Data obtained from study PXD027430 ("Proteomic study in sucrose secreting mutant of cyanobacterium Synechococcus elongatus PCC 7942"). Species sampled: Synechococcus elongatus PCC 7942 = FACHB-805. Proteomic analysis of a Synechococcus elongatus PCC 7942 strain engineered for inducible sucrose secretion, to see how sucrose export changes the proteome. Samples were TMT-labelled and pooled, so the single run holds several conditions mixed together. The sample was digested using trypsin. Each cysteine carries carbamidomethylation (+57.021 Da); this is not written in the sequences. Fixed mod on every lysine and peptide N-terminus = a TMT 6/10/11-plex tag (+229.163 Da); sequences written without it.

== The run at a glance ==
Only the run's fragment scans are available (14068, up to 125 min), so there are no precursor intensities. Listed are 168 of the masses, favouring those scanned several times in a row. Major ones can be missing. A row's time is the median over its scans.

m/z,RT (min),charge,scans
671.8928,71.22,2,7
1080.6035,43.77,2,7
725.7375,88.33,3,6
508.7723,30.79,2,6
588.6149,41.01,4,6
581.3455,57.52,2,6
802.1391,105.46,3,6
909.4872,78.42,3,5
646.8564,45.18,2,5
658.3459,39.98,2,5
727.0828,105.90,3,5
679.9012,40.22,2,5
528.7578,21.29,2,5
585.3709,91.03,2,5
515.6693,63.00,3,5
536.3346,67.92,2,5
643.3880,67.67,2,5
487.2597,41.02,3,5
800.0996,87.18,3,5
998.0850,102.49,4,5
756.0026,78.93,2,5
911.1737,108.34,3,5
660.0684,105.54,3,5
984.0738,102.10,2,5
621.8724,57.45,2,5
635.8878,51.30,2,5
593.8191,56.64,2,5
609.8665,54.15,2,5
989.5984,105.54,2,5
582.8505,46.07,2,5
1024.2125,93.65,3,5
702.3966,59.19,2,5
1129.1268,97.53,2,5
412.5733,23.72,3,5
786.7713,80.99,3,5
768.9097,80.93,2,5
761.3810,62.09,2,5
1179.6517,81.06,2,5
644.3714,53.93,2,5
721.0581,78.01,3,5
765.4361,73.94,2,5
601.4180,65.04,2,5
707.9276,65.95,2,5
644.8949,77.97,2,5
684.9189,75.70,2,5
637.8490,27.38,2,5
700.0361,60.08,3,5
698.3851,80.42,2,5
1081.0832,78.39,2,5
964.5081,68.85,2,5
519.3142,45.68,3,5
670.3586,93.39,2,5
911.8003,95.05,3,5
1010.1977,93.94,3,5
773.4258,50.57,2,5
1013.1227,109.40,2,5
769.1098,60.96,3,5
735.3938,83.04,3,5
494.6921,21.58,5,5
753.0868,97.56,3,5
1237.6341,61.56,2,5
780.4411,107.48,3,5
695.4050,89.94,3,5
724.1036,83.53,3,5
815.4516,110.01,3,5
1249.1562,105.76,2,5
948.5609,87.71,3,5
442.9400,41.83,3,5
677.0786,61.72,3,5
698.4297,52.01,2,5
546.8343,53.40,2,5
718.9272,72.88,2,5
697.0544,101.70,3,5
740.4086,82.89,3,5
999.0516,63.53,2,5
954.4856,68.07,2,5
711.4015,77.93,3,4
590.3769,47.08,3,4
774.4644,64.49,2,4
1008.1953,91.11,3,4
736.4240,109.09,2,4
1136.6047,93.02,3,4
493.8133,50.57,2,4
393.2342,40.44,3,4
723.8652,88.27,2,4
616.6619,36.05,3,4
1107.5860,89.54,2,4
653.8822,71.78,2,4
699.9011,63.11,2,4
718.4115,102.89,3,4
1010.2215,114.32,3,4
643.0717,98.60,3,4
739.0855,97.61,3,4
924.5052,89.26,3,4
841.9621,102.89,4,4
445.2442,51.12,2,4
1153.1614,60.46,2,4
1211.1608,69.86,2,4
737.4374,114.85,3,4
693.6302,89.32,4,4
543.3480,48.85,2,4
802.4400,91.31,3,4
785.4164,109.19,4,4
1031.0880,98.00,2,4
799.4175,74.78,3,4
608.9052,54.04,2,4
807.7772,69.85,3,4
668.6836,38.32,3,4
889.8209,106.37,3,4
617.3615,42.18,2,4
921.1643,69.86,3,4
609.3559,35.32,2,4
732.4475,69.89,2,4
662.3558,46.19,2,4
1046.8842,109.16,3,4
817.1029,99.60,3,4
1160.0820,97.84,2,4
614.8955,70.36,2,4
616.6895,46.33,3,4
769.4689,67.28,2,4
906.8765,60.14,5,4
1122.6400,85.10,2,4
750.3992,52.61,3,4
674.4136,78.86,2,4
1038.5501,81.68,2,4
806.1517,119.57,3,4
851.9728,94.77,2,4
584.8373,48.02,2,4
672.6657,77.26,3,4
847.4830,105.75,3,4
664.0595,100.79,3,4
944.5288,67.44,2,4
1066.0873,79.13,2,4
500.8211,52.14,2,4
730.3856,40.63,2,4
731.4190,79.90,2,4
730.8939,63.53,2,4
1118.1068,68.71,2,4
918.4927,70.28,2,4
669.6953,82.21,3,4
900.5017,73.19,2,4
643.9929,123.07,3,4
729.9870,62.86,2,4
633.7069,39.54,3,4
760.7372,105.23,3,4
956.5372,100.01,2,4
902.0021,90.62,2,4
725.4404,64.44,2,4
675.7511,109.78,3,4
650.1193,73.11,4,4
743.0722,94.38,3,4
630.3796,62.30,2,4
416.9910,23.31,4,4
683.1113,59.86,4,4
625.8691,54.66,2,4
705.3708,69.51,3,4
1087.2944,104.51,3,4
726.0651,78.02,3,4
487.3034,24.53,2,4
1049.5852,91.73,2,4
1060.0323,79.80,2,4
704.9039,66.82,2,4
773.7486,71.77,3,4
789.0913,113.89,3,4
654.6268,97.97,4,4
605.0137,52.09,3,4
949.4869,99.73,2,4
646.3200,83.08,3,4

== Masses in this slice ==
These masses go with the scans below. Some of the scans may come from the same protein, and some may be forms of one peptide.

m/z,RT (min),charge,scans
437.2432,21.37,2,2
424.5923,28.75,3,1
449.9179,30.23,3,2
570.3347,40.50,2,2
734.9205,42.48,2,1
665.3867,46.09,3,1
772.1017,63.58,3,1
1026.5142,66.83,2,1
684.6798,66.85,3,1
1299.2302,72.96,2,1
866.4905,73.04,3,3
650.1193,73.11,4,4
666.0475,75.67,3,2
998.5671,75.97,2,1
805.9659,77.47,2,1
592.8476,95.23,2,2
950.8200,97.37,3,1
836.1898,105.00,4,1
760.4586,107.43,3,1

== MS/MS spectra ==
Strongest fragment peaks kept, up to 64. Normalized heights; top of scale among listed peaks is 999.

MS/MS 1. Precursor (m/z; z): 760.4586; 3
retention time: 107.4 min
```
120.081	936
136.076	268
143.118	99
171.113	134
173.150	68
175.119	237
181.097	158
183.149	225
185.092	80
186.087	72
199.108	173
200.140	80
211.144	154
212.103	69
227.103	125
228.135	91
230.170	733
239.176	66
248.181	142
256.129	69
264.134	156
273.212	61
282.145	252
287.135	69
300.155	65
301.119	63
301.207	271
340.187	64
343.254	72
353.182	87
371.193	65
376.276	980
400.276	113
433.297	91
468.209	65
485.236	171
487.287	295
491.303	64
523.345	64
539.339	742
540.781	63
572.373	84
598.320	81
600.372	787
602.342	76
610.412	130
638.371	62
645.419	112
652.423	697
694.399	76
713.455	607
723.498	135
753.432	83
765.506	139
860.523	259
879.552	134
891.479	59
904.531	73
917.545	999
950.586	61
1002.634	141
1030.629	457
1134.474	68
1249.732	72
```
What it could be:
1) AWLIFGIPTTANILYK, probability 0.99
Fragment matches:
y1	376.276
y2	539.339
y3	652.423
y4	765.506
y5	879.552
y6	950.586
y9	1249.732
b1	301.207
b2	487.287
b3	600.372
b4	713.455
b5	860.523
b6	917.545
b7	1030.629
a1	273.212
a3	572.373
a7	1002.634
int. GI-CO	143.118
int. GI	171.113
int. PT-H2O	181.097
int. IP-CO	183.149
int. AN	186.087
int. PT	199.108
int. NI-CO	200.140
int. IP	211.144
int. NI	228.135
int. PTT-H2O	282.145
int. TAN	287.135
int. PTT	300.155
int. PTTA	371.193
int. PTTAN	485.236
int. PTTANI	598.320
immonium F	120.081
immonium Y	136.076
intact tag	230.170

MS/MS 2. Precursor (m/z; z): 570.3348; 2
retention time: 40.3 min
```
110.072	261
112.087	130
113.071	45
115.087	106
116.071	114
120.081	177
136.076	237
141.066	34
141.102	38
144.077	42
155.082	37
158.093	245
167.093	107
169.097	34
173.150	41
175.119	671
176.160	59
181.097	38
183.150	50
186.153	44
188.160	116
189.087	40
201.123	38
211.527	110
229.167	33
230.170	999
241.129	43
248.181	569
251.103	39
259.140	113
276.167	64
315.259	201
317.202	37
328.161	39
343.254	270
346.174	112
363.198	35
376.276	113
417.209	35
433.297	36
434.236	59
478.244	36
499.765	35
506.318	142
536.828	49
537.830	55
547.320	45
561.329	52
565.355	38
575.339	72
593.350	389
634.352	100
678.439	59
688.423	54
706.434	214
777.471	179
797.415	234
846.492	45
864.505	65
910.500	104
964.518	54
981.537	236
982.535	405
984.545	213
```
What it could be:
1) LYSIASTR, probability 0.99
Fragment matches:
y1	175.119
y2	276.167
y3	363.198
y4	434.236
y5	547.320
y6	634.352
y7	797.415
b1	343.254
b2	506.318
b3	593.350
b4	706.434
b5	777.471
b6	864.505
y1-NH3	158.093
y2-NH3	259.140
y3-NH3	346.174
y4-NH3	417.209
b3-H2O	575.339
b4-H2O	688.423
b6-H2O	846.492
a1	315.259
a3	565.355
a4	678.439
precursor-H2O²⁺	561.329
int. ST	189.087
int. SI	201.123
int. YS	251.103
immonium R-NH3	112.087
immonium Y	136.076
intact tag	230.170

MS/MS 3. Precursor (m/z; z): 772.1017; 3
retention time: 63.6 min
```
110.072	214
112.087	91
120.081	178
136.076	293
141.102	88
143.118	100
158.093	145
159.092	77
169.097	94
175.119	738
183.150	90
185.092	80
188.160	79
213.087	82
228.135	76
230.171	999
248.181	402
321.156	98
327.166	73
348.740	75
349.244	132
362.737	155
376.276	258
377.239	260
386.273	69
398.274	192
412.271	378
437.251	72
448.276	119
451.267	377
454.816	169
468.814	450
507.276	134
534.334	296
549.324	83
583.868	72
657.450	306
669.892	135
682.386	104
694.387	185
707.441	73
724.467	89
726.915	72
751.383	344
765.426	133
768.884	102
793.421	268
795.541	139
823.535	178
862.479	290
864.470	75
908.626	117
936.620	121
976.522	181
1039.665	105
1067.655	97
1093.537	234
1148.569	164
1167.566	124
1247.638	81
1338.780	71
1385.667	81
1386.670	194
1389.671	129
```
What it could be:
1) RPGLAVIMVGDNPASAVYVR, probability 0.99
Fragment matches:
y1	175.119
y3	437.251
y6	694.387
y7	765.426
y8	862.479
y9	976.522
y11	1148.569
y12	1247.638
b1	386.273
b5	724.467
b5²⁺	362.737
b6	823.535
b6²⁺	412.271
b7	936.620
b7²⁺	468.814
b8	1067.655
b8²⁺	534.334
b9²⁺	583.868
b11	1338.780
b11²⁺	669.892
b12²⁺	726.915
y1-NH3	158.093
b5-NH3	707.441
a6	795.541
a7	908.626
a8	1039.665
int. PASA	327.166
immonium R-NH3	112.087
immonium Y	136.076
intact tag	230.171
Likely also present: FATSDLNDLYR/2 at m/z 772.40, with b2 448.276, y3 451.267, b3 549.324, b5 751.383, y6 793.421, b6 864.470, b8 1093.537, y10 1167.566

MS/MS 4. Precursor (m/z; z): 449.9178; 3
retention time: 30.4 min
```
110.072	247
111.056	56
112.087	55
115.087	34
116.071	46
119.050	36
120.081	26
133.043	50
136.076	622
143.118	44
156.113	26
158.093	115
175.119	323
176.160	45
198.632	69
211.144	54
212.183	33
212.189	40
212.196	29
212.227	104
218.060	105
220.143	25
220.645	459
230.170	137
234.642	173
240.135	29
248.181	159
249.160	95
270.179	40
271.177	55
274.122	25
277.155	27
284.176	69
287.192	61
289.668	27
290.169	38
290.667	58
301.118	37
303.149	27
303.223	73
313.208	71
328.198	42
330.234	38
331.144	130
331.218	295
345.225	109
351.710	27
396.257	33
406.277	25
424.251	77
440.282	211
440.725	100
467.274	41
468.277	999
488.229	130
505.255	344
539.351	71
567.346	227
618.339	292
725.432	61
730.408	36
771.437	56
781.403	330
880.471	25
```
What it could be:
1) THVYICGLR, probability 0.99
Fragment matches:
y1	175.119
y3	345.225
y4	505.255
y5	618.339
y6	781.403
y7	880.471
b1	331.218
b2	468.277
b2²⁺	234.642
b3	567.346
b3²⁺	284.176
b4	730.408
y1-NH3	158.093
y2-NH3	271.177
y3-NH3	328.198
y4-NH3	488.229
a1	303.223
a2	440.282
a3	539.351
int. CG	218.060
int. YI-CO	249.160
int. IC	274.122
int. YI	277.155
int. ICG	331.144
immonium H	110.072
immonium R-NH3	112.087
immonium C(cam)	133.043
immonium Y	136.076
intact tag	230.170

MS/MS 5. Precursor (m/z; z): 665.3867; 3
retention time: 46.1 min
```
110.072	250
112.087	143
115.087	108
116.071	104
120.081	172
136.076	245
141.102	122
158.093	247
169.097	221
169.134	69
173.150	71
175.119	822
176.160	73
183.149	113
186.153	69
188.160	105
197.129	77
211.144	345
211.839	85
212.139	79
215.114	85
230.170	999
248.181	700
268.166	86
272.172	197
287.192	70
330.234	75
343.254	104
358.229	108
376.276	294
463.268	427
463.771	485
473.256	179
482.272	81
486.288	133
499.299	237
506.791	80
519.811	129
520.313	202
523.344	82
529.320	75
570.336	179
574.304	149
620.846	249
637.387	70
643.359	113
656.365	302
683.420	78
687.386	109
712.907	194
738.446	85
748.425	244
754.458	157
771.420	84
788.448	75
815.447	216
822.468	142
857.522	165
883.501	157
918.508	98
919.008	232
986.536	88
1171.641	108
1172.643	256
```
What it could be:
1) QQLREQVEAIAPAVGR, probability 0.90
Fragment matches:
y1	175.119
y5	499.299
y6	570.336
y7	683.420
y8	754.458
y9	883.501
b1	358.229
b2	486.288
b6²⁺	506.791
b8²⁺	620.846
b9²⁺	656.365
b10²⁺	712.907
b11²⁺	748.425
y1-NH3	158.093
y2-NH3	215.114
y5-NH3	482.272
b4-NH3	738.446
a1	330.234
int. PAV	268.166
immonium R-NH3	112.087
intact tag	230.170

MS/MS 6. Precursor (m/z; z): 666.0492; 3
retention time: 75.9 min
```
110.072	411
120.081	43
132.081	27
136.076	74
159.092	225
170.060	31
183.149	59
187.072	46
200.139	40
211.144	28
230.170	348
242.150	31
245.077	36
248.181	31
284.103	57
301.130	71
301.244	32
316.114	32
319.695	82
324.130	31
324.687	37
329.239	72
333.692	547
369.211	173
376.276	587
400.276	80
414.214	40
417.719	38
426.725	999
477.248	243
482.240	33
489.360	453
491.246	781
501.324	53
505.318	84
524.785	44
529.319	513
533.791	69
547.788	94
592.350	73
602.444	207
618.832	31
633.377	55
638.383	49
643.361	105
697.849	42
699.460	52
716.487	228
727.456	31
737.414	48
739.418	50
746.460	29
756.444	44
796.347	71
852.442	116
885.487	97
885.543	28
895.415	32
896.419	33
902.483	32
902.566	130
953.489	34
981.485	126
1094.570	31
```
What it could be:
1) VAEHADEIWNLLK, probability 0.99
Fragment matches:
y1	376.276
y2	489.360
y3	602.444
y4	716.487
y5	902.566
b1	329.239
b2	400.276
b3	529.319
b4²⁺	333.692
b5	737.414
b5²⁺	369.211
b6	852.442
b6²⁺	426.725
b7	981.485
b7²⁺	491.246
b8	1094.570
b8²⁺	547.788
b10²⁺	697.849
y4-NH3	699.460
y5-NH3	885.543
b4-H2O²⁺	324.687
b6-H2O²⁺	417.719
b7-H2O²⁺	482.240
a1	301.244
a3	501.324
a7	953.489
int. AD	187.072
int. DE	245.077
int. WN	301.130
int. ADE	316.114
int. HAD	324.130
int. IWN	414.214
immonium H	110.072
immonium W	159.092
intact tag	230.170

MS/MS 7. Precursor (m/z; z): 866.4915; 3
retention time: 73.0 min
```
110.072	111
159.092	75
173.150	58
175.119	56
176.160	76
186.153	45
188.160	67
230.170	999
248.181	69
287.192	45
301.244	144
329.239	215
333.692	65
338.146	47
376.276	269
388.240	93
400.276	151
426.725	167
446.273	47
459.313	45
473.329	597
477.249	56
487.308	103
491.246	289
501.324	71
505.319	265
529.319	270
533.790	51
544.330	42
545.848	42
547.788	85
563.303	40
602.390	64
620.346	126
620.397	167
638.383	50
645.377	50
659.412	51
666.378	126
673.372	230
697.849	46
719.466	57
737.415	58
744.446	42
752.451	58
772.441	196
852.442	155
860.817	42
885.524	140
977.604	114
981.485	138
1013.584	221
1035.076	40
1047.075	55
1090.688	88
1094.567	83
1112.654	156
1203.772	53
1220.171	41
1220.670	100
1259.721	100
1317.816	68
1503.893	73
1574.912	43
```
Against scan 6, this peptide measures about 601.33 Da heavier. Recurring here: scan 6's b6, b6²⁺, b7, b7²⁺, b8, b8²⁺, b10²⁺ and y1. Shifted by that mass: scan 6's y2 to 1090.688 (y5 here), y3 to 1203.772 (y6 here), y4 to 1317.816 (y7 here), y5 to 1503.893 (y8 here).
What it could be:
1) VAEHADEIWNLLKDEK, probability 0.99
Fragment matches:
y1	376.276
y2	505.319
y3	620.346
y4	977.604
y5	1090.688
y5²⁺	545.848
y6	1203.772
y6²⁺	602.390
y7	1317.816
y7²⁺	659.412
y8	1503.893
y8²⁺	752.451
y13²⁺	1035.076
b1	329.239
b2	400.276
b3	529.319
b4	666.378
b4²⁺	333.692
b5	737.415
b6	852.442
b6²⁺	426.725
b7	981.485
b7²⁺	491.246
b8	1094.567
b8²⁺	547.788
b10²⁺	697.849
b14²⁺	1047.075
y2-H2O	487.308
a1	301.244
a3	501.324
a4	638.383
precursor-NH3³⁺	860.817
int. AEH	338.146
immonium H	110.072
immonium W	159.092
intact tag	230.170
Likely also present: GTVGEVLQVFPK/2 at m/z 866.52, with b2 388.240, y2 473.329, b4 544.330, y3 620.397, b5 673.372, y4 719.466, b6 772.441, b7 885.524, b8 1013.584, b9 1112.654, b10 1259.721

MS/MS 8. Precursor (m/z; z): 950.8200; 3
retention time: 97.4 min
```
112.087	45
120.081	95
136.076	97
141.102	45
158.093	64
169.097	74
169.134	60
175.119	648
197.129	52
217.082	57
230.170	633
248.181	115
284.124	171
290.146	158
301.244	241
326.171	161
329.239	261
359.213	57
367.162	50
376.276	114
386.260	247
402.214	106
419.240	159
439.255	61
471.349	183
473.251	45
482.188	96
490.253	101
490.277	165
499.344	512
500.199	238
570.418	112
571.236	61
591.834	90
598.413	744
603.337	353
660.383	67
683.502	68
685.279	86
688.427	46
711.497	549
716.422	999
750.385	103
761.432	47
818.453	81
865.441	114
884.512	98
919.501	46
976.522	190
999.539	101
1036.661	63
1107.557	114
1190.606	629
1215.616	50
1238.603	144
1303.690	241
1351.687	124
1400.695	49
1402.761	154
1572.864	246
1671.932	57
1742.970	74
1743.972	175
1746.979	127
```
What it could be:
1) EMLLPADTDANVIMMGTGTGIAPFR, probability 0.99
Fragment matches:
y1	175.119
y3	419.240
y4	490.277
y6	660.383
y7	761.432
y8	818.453
y9	919.501
y10	976.522
y11	1107.557
y12	1238.603
y13	1351.687
b1	359.213
b2	490.253
b3	603.337
b4	716.422
b6	884.512
b7	999.539
b9	1215.616
b11	1400.695
y1-NH3	158.093
y3-NH3	402.214
y4-NH3	473.251
a4	688.427
int. PAD	284.124
int. PADTD	500.199
int. PADTDA	571.236
immonium R-NH3	112.087
immonium F	120.081
intact tag	230.170
Likely also present: VGLVIPVEISVFEDR/2 at m/z 951.05, with y2 290.146, b2 386.260, b3 499.344, b4 598.413, b5 711.497, y7 865.441, b8 1036.661, y10 1190.606, y11 1303.690, y12 1402.761, y14 1572.864

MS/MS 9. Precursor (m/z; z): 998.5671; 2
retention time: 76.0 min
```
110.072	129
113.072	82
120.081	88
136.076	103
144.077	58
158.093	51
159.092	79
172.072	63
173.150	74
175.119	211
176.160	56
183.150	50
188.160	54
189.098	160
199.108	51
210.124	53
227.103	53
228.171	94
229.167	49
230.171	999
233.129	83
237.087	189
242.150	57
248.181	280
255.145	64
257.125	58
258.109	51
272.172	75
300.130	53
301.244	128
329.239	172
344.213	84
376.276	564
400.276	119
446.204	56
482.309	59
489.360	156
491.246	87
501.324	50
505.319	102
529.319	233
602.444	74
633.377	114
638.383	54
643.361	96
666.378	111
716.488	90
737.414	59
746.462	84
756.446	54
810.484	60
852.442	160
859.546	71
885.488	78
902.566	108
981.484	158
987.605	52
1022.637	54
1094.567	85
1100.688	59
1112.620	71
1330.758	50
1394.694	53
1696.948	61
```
The same neutral mass as scan 6, at another charge and at about the same time. The peaks in common include that scan's b7, b7²⁺, b8, y1, y2, y3, y4 and y5.
What it could be:
1) VAEHADEIWNLLK, probability 0.99
Fragment matches:
y1	376.276
y2	489.360
y3	602.444
y4	716.488
y5	902.566
y9	1330.758
b1	329.239
b2	400.276
b3	529.319
b4	666.378
b5	737.414
b6	852.442
b7	981.484
b7²⁺	491.246
b8	1094.567
b10	1394.694
a1	301.244
a3	501.324
a4	638.383
immonium H	110.072
immonium W	159.092
intact tag	230.171

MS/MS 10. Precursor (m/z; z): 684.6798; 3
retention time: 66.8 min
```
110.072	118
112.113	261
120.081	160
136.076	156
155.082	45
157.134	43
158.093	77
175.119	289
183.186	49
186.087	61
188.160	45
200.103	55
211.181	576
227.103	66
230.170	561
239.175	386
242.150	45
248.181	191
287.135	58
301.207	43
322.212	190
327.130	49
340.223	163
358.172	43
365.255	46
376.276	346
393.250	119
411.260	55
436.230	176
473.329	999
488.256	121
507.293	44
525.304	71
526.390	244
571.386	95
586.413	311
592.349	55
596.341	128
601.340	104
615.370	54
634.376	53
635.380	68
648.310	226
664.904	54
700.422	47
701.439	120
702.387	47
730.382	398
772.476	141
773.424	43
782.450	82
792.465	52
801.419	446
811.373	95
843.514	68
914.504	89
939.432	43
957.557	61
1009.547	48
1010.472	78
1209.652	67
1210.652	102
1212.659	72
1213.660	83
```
What it could be:
1) EELEALQAQYPDNFR, probability 0.99
Fragment matches:
y1	175.119
y3	436.230
y5	648.310
y6	811.373
y7	939.432
y8	1010.472
b2	488.256
b3	601.340
b4	730.382
b5	801.419
b6	914.504
y1-NH3	158.093
a4	702.387
a5	773.424
int. PDN	327.130
immonium F	120.081
immonium Y	136.076
intact tag	230.170

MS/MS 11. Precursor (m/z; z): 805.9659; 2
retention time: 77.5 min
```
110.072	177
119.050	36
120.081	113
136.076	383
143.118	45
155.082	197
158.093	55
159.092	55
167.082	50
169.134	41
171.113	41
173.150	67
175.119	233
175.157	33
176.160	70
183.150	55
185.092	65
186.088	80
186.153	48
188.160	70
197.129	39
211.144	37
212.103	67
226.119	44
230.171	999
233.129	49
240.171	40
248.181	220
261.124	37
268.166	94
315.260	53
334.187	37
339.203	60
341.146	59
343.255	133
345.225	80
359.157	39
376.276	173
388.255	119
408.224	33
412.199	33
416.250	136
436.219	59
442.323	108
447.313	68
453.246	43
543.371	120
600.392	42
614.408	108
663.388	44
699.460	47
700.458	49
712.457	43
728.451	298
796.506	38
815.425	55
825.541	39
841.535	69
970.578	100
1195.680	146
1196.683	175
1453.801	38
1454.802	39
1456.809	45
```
What it could be:
1) WPSTNPLAQVLR, probability 0.90
Fragment matches:
y1	175.119
y7	796.506
y11	1195.680
b1	416.250
b5	815.425
y1-NH3	158.093
a1	388.255
immonium W	159.092
intact tag	230.171
y11 M+1	1196.683

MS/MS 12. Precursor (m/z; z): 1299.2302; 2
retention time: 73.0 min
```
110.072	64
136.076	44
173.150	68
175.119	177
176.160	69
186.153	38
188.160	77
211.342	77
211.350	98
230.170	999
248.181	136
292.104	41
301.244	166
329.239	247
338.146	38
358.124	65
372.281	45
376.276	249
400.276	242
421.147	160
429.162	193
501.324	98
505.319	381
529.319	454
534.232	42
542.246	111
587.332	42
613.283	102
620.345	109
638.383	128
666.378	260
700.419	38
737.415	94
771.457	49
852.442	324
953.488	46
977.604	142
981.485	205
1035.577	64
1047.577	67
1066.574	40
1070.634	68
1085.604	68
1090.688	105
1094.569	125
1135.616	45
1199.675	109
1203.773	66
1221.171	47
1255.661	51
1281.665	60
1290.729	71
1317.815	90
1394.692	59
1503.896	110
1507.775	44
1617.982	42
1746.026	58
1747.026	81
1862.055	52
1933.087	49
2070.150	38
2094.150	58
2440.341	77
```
Same neutral mass as scan 7, in a different charge state and at about the same time. Shared peaks include scan 7's y1, y2, y3, y4, y5, y6, y7 and y8.
What it could be:
1) VAEHADEIWNLLKDEK, probability 0.99
Fragment matches:
y1	376.276
y2	505.319
y3	620.345
y4	977.604
y5	1090.688
y6	1203.773
y7	1317.815
y8	1503.896
y10	1746.026
b1	329.239
b2	400.276
b3	529.319
b4	666.378
b5	737.415
b6	852.442
b7	981.485
b8	1094.569
b10	1394.692
b11	1507.775
a1	301.244
a2	372.281
a3	501.324
a4	638.383
a7	953.488
a8	1066.574
precursor-NH3²⁺	1290.729
int. AEH	338.146
immonium H	110.072
intact tag	230.170
y10 M+1	1747.026

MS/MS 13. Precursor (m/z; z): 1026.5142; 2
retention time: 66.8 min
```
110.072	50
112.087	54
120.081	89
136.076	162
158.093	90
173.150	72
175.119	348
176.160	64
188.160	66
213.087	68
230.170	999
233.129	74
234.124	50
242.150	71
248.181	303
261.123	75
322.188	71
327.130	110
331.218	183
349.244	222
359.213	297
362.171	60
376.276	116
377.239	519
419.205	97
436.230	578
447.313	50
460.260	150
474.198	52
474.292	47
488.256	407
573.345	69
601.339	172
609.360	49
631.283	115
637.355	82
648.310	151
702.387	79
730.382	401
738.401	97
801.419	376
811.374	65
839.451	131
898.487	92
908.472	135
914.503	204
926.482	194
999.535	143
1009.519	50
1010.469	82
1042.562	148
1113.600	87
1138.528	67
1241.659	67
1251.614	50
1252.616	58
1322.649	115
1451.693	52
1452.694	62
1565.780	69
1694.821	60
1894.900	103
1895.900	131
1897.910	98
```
The same neutral mass as scan 10, in a different charge state and at about the same time. The peaks in common include that scan's b4, b5, b6, y1, y3, y5, y6 and y8.
What it could be:
1) EELEALQAQYPDNFR, probability 0.99
Fragment matches:
y1	175.119
y2	322.188
y3	436.230
y5	648.310
y6	811.374
y8	1010.469
y9	1138.528
y10	1251.614
y11	1322.649
y12	1451.693
b1	359.213
b2	488.256
b3	601.339
b4	730.382
b5	801.419
b6	914.503
b7	1042.562
b8	1113.600
b9	1241.659
y1-NH3	158.093
y3-NH3	419.205
y5-NH3	631.283
a1	331.218
a2	460.260
a3	573.345
a4	702.387
int. PD	213.087
int. YP-CO	233.129
int. LQ	242.150
int. YP	261.123
int. PDN	327.130
int. PDNF	474.198
immonium R-NH3	112.087
immonium F	120.081
immonium Y	136.076
intact tag	230.170
y10 M+1	1252.616
y12 M+1	1452.694

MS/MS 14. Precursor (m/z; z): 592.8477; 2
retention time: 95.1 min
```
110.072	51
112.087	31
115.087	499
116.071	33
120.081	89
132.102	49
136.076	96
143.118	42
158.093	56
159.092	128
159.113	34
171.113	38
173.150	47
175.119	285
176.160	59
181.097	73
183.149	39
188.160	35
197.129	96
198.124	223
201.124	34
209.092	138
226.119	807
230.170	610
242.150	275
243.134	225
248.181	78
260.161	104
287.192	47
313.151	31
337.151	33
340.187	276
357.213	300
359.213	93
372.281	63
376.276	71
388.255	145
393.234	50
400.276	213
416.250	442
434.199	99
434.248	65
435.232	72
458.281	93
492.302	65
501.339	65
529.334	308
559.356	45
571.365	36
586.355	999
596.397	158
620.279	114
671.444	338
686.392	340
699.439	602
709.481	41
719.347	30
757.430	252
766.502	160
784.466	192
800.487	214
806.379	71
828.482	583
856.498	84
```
What it could be:
1) WLGLEPQL, probability 0.99
Fragment matches:
y1	132.102
y2	260.161
y3	357.213
b1	416.250
b2	529.334
b3	586.355
b4	699.439
b5	828.482
y2-H2O	242.150
y2-NH3	243.134
y3-NH3	340.187
a1	388.255
a2	501.339
a4	671.444
a5	800.487
immonium W	159.092
intact tag	230.170
Likely also present: GIPVLGLLPQSALLR/3 at m/z 592.72, with y1 175.119, b2 400.276, y5 559.356, b4 596.397, b5 709.481, b6 766.502, y7 784.466

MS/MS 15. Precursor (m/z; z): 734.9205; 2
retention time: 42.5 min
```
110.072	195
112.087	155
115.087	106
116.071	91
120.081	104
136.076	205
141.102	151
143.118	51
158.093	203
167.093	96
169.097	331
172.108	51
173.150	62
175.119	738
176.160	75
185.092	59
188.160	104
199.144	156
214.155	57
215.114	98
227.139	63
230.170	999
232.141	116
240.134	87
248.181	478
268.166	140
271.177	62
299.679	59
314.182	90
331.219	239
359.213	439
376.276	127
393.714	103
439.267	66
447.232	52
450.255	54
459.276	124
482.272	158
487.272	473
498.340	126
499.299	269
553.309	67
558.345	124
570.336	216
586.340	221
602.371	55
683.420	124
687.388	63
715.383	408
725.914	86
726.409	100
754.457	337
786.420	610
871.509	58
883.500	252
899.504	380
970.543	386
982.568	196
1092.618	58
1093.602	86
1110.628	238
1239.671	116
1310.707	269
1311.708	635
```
Against scan 5, this peptide measures about 525.31 Da lighter. Shared peaks include that scan's y1, y5, y6, y7, y8 and y9.
What it could be:
1) EQVEAIAPAVGR, probability 0.99
Fragment matches:
y1	175.119
y2	232.141
y5	499.299
y6	570.336
y7	683.420
y8	754.457
y9	883.500
y10	982.568
y11	1110.628
b1	359.213
b2	487.272
b3	586.340
b4	715.383
b5	786.420
b6	899.504
b7	970.543
y1-NH3	158.093
y2-NH3	215.114
y3-NH3	314.182
y5-NH3	482.272
y6-NH3	553.309
y11-H2O	1092.618
y11-NH3	1093.602
a1	331.219
a2	459.276
a3	558.345
a4	687.388
a6	871.509
precursor-H2O²⁺	725.914
precursor-NH3²⁺	726.409
int. AP-CO	141.102
int. AP	169.097
int. APA	240.134
int. PAV	268.166
immonium R-NH3	112.087
intact tag	230.170

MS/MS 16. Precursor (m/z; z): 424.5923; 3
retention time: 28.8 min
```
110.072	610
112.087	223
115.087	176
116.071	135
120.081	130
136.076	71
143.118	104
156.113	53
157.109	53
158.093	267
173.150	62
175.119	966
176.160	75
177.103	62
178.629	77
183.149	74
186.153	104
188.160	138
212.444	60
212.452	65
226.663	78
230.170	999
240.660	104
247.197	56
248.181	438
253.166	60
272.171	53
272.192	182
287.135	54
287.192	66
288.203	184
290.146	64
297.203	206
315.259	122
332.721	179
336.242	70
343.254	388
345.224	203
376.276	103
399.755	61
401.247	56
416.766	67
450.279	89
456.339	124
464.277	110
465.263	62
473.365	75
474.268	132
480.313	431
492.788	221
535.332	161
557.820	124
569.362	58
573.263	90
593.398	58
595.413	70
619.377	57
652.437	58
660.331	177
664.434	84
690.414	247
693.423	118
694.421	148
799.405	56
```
What it could be:
1) LLRGEEGLR, probability 0.99
Fragment matches:
y1	175.119
y2	288.203
y3	345.224
y4	474.268
y6	660.331
y8²⁺	465.263
b1	343.254
b2	456.339
b5²⁺	399.755
b6²⁺	464.277
b7²⁺	492.788
y1-H2O	157.109
y1-NH3	158.093
y7-NH3	799.405
b3-NH3	595.413
b4-NH3	652.437
a1	315.259
immonium R-NH3	112.087
intact tag	230.170

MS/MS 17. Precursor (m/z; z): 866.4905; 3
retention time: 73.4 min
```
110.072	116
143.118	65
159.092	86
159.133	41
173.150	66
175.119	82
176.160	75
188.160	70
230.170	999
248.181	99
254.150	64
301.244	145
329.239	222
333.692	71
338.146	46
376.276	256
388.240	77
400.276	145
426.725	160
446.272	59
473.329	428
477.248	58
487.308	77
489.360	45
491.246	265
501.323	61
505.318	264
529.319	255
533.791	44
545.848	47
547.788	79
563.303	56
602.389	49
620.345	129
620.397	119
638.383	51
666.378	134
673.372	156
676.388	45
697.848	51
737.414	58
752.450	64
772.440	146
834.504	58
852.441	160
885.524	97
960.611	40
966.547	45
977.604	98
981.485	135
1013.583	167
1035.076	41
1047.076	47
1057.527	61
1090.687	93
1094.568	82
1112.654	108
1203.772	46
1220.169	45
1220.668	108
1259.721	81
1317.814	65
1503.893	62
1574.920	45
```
The same precursor as scan 7 and at about the same time. Recurring here: scan 7's y5, y5²⁺, y6, y6²⁺, y7, y8, y8²⁺ and y13²⁺.
What it could be:
1) VAEHADEIWNLLKDEK, probability 0.99
Fragment matches:
y1	376.276
y2	505.318
y3	620.345
y4	977.604
y5	1090.687
y5²⁺	545.848
y6	1203.772
y6²⁺	602.389
y7	1317.814
y8	1503.893
y8²⁺	752.450
y12²⁺	966.547
y13²⁺	1035.076
b1	329.239
b2	400.276
b3	529.319
b4	666.378
b4²⁺	333.692
b5	737.414
b6	852.441
b6²⁺	426.725
b7	981.485
b7²⁺	491.246
b8	1094.568
b8²⁺	547.788
b10²⁺	697.848
b14²⁺	1047.076
y2-H2O	487.308
a1	301.244
a3	501.323
a4	638.383
int. AEH	338.146
immonium H	110.072
immonium W	159.092
intact tag	230.170
Likely also present: GTVGEVLQVFPK/2 at m/z 866.52, with b2 388.240, y2 473.329, y3 620.397, b5 673.372, b6 772.440, b7 885.524, y6 960.611, b8 1013.583, b9 1112.654, b10 1259.721

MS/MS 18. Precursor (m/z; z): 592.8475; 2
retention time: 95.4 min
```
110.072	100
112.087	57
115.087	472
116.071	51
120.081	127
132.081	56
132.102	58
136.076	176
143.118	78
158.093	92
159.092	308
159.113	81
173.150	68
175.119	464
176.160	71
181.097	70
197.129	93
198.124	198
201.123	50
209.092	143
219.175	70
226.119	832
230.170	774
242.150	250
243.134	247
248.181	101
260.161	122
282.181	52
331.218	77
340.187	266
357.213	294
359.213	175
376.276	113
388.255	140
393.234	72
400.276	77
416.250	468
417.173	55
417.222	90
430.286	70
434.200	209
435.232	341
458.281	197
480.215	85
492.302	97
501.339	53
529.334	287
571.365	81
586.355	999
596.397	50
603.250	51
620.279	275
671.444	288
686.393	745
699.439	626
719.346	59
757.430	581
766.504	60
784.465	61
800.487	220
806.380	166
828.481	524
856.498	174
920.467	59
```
The same precursor as scan 14 and at about the same time. Shared peaks include scan 14's b1, b2, b3, b4, b5, y1, y2 and y3.
What it could be:
1) WLGLEPQL, probability 0.99
Fragment matches:
y1	132.102
y2	260.161
y3	357.213
b1	416.250
b2	529.334
b3	586.355
b4	699.439
b5	828.481
y2-H2O	242.150
y2-NH3	243.134
y3-NH3	340.187
a1	388.255
a2	501.339
a4	671.444
a5	800.487
immonium W	159.092
intact tag	230.170

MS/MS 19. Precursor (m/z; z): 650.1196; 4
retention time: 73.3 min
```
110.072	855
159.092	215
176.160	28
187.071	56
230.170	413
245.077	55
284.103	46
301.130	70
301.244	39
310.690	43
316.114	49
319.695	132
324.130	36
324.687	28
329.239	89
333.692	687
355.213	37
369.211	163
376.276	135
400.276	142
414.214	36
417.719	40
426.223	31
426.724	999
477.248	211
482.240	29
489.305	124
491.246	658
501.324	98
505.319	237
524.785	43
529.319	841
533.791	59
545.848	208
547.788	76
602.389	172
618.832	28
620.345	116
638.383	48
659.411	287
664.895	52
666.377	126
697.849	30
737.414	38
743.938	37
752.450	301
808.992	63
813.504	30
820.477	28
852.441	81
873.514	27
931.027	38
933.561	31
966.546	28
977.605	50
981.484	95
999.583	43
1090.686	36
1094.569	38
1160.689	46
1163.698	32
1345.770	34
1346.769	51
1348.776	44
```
Same neutral mass as scan 17, at another charge and at about the same time. Shared peaks include scan 17's y2, y3, y4, y5, y5²⁺, y6²⁺, y8²⁺ and y12²⁺.
What it could be:
1) VAEHADEIWNLLKDEK, probability 0.99
Fragment matches:
y1	376.276
y2	505.319
y3	620.345
y4	977.605
y4²⁺	489.305
y5	1090.686
y5²⁺	545.848
y6²⁺	602.389
y7²⁺	659.411
y8²⁺	752.450
y9²⁺	808.992
y10²⁺	873.514
y11²⁺	931.027
y12²⁺	966.546
b1	329.239
b2	400.276
b3	529.319
b4	666.377
b4²⁺	333.692
b5	737.414
b5²⁺	369.211
b6	852.441
b6²⁺	426.724
b7	981.484
b7²⁺	491.246
b8	1094.569
b8²⁺	547.788
b10²⁺	697.849
y8-NH3²⁺	743.938
b4-H2O²⁺	324.687
b6-H2O²⁺	417.719
b7-H2O²⁺	482.240
a1	301.244
a3	501.324
a4	638.383
int. AD	187.071
int. DE	245.077
int. WN	301.130
int. ADE	316.114
int. HAD	324.130
int. IWN	414.214
immonium H	110.072
immonium W	159.092
intact tag	230.170

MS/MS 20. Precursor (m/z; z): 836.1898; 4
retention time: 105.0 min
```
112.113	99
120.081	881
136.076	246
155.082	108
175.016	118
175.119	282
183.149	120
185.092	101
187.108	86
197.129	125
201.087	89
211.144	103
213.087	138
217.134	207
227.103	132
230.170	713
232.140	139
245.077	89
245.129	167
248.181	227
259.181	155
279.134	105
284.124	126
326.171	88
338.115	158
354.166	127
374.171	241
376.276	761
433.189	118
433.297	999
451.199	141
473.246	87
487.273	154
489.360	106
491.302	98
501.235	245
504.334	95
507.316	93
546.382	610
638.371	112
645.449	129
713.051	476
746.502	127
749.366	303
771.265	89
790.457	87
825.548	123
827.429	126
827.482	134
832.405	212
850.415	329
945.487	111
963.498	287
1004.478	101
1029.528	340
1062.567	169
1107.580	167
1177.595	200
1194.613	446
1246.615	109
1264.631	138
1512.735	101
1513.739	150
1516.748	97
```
What it could be:
1) AADFDTLVDSPFEIGPEGTQEFTVLGK, probability 0.90
Fragment matches:
y1	376.276
y2	433.297
y3	546.382
y4	645.449
y5	746.502
b3	487.273
b5	749.366
b6	850.415
b7	963.498
b8	1062.567
b9	1177.595
b10	1264.631
b6-H2O	832.405
b7-H2O	945.487
b10-H2O	1246.615
int. GP	155.082
int. SP	185.092
int. PF-CO	217.134
int. PE	227.103
int. PF	245.129
int. GPE	284.124
int. PFE	374.171
immonium F	120.081
intact tag	230.170

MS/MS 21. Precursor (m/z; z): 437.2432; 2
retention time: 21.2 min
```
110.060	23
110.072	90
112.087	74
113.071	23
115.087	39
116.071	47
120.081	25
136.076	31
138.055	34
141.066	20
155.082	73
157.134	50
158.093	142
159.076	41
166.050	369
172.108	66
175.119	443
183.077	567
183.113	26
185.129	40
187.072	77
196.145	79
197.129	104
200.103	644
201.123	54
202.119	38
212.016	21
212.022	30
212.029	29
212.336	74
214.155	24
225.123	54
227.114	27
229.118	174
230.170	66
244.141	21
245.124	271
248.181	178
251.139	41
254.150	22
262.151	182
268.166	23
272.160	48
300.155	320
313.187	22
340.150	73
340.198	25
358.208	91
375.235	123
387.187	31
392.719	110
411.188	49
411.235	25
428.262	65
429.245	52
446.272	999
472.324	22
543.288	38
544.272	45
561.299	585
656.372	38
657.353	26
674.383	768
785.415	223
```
What it could be: unknown

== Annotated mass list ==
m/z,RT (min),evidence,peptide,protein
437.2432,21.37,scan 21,unknown,-
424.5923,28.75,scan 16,LLRGEEGLR,folD
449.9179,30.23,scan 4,THVYICGLR,Ferredoxin--NADP reductase (Q31PL1)
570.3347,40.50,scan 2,LYSIASTR,Ferredoxin--NADP reductase (Q31PL1)
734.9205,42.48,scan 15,EQVEAIAPAVGR,folD
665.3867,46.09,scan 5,QQLREQVEAIAPAVGR,folD
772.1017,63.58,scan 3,RPGLAVIMVGDNPASAVYVR,folD
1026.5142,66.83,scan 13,EELEALQAQYPDNFR,Ferredoxin--NADP reductase (Q31PL1)
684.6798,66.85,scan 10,EELEALQAQYPDNFR,Ferredoxin--NADP reductase (Q31PL1)
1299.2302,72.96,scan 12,VAEHADEIWNLLKDEK,Ferredoxin--NADP reductase (Q31PL1)
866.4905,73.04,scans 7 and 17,VAEHADEIWNLLKDEK,Ferredoxin--NADP reductase (Q31PL1)
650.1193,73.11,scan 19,VAEHADEIWNLLKDEK,Ferredoxin--NADP reductase (Q31PL1)
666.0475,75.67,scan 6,VAEHADEIWNLLK,Ferredoxin--NADP reductase (Q31PL1)
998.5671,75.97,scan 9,VAEHADEIWNLLK,Ferredoxin--NADP reductase (Q31PL1)
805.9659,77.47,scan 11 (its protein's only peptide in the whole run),WPSTNPLAQVLR,Carotene isomerase (Q31MG6) (rests on one peptide)
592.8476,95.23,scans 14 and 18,WLGLEPQL,PDZ/DHR/GLGF (Q31NE5)
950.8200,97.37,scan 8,EMLLPADTDANVIMMGTGTGIAPFR,Ferredoxin--NADP reductase (Q31PL1)
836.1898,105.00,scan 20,AADFDTLVDSPFEIGPEGTQEFTVLGK,PDZ/DHR/GLGF (Q31NE5)
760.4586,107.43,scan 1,AWLIFGIPTTANILYK,Ferredoxin--NADP reductase (Q31PL1)

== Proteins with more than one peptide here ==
- Scans 1, 2, 4, 6, 7, 8, 9, 10, 12, 13, 17 and 19: 7 peptides of Ferredoxin--NADP reductase (Synpcc7942_0978, Q31PL1). These scans cover residues 179-186, 239-263, 287-317 and 340-364 of its 403 residues.
- Scans 3, 5, 15 and 16: 4 peptides of Bifunctional protein FolD (folD, Q31Q60). These scans cover residues 17-52 and 131-139 of its 289 residues.
- Scans 14, 18 and 20: 2 peptides of PDZ/DHR/GLGF (Synpcc7942_1394, Q31NE5). These scans cover residues 168-194 and 580-587 of its 587 residues.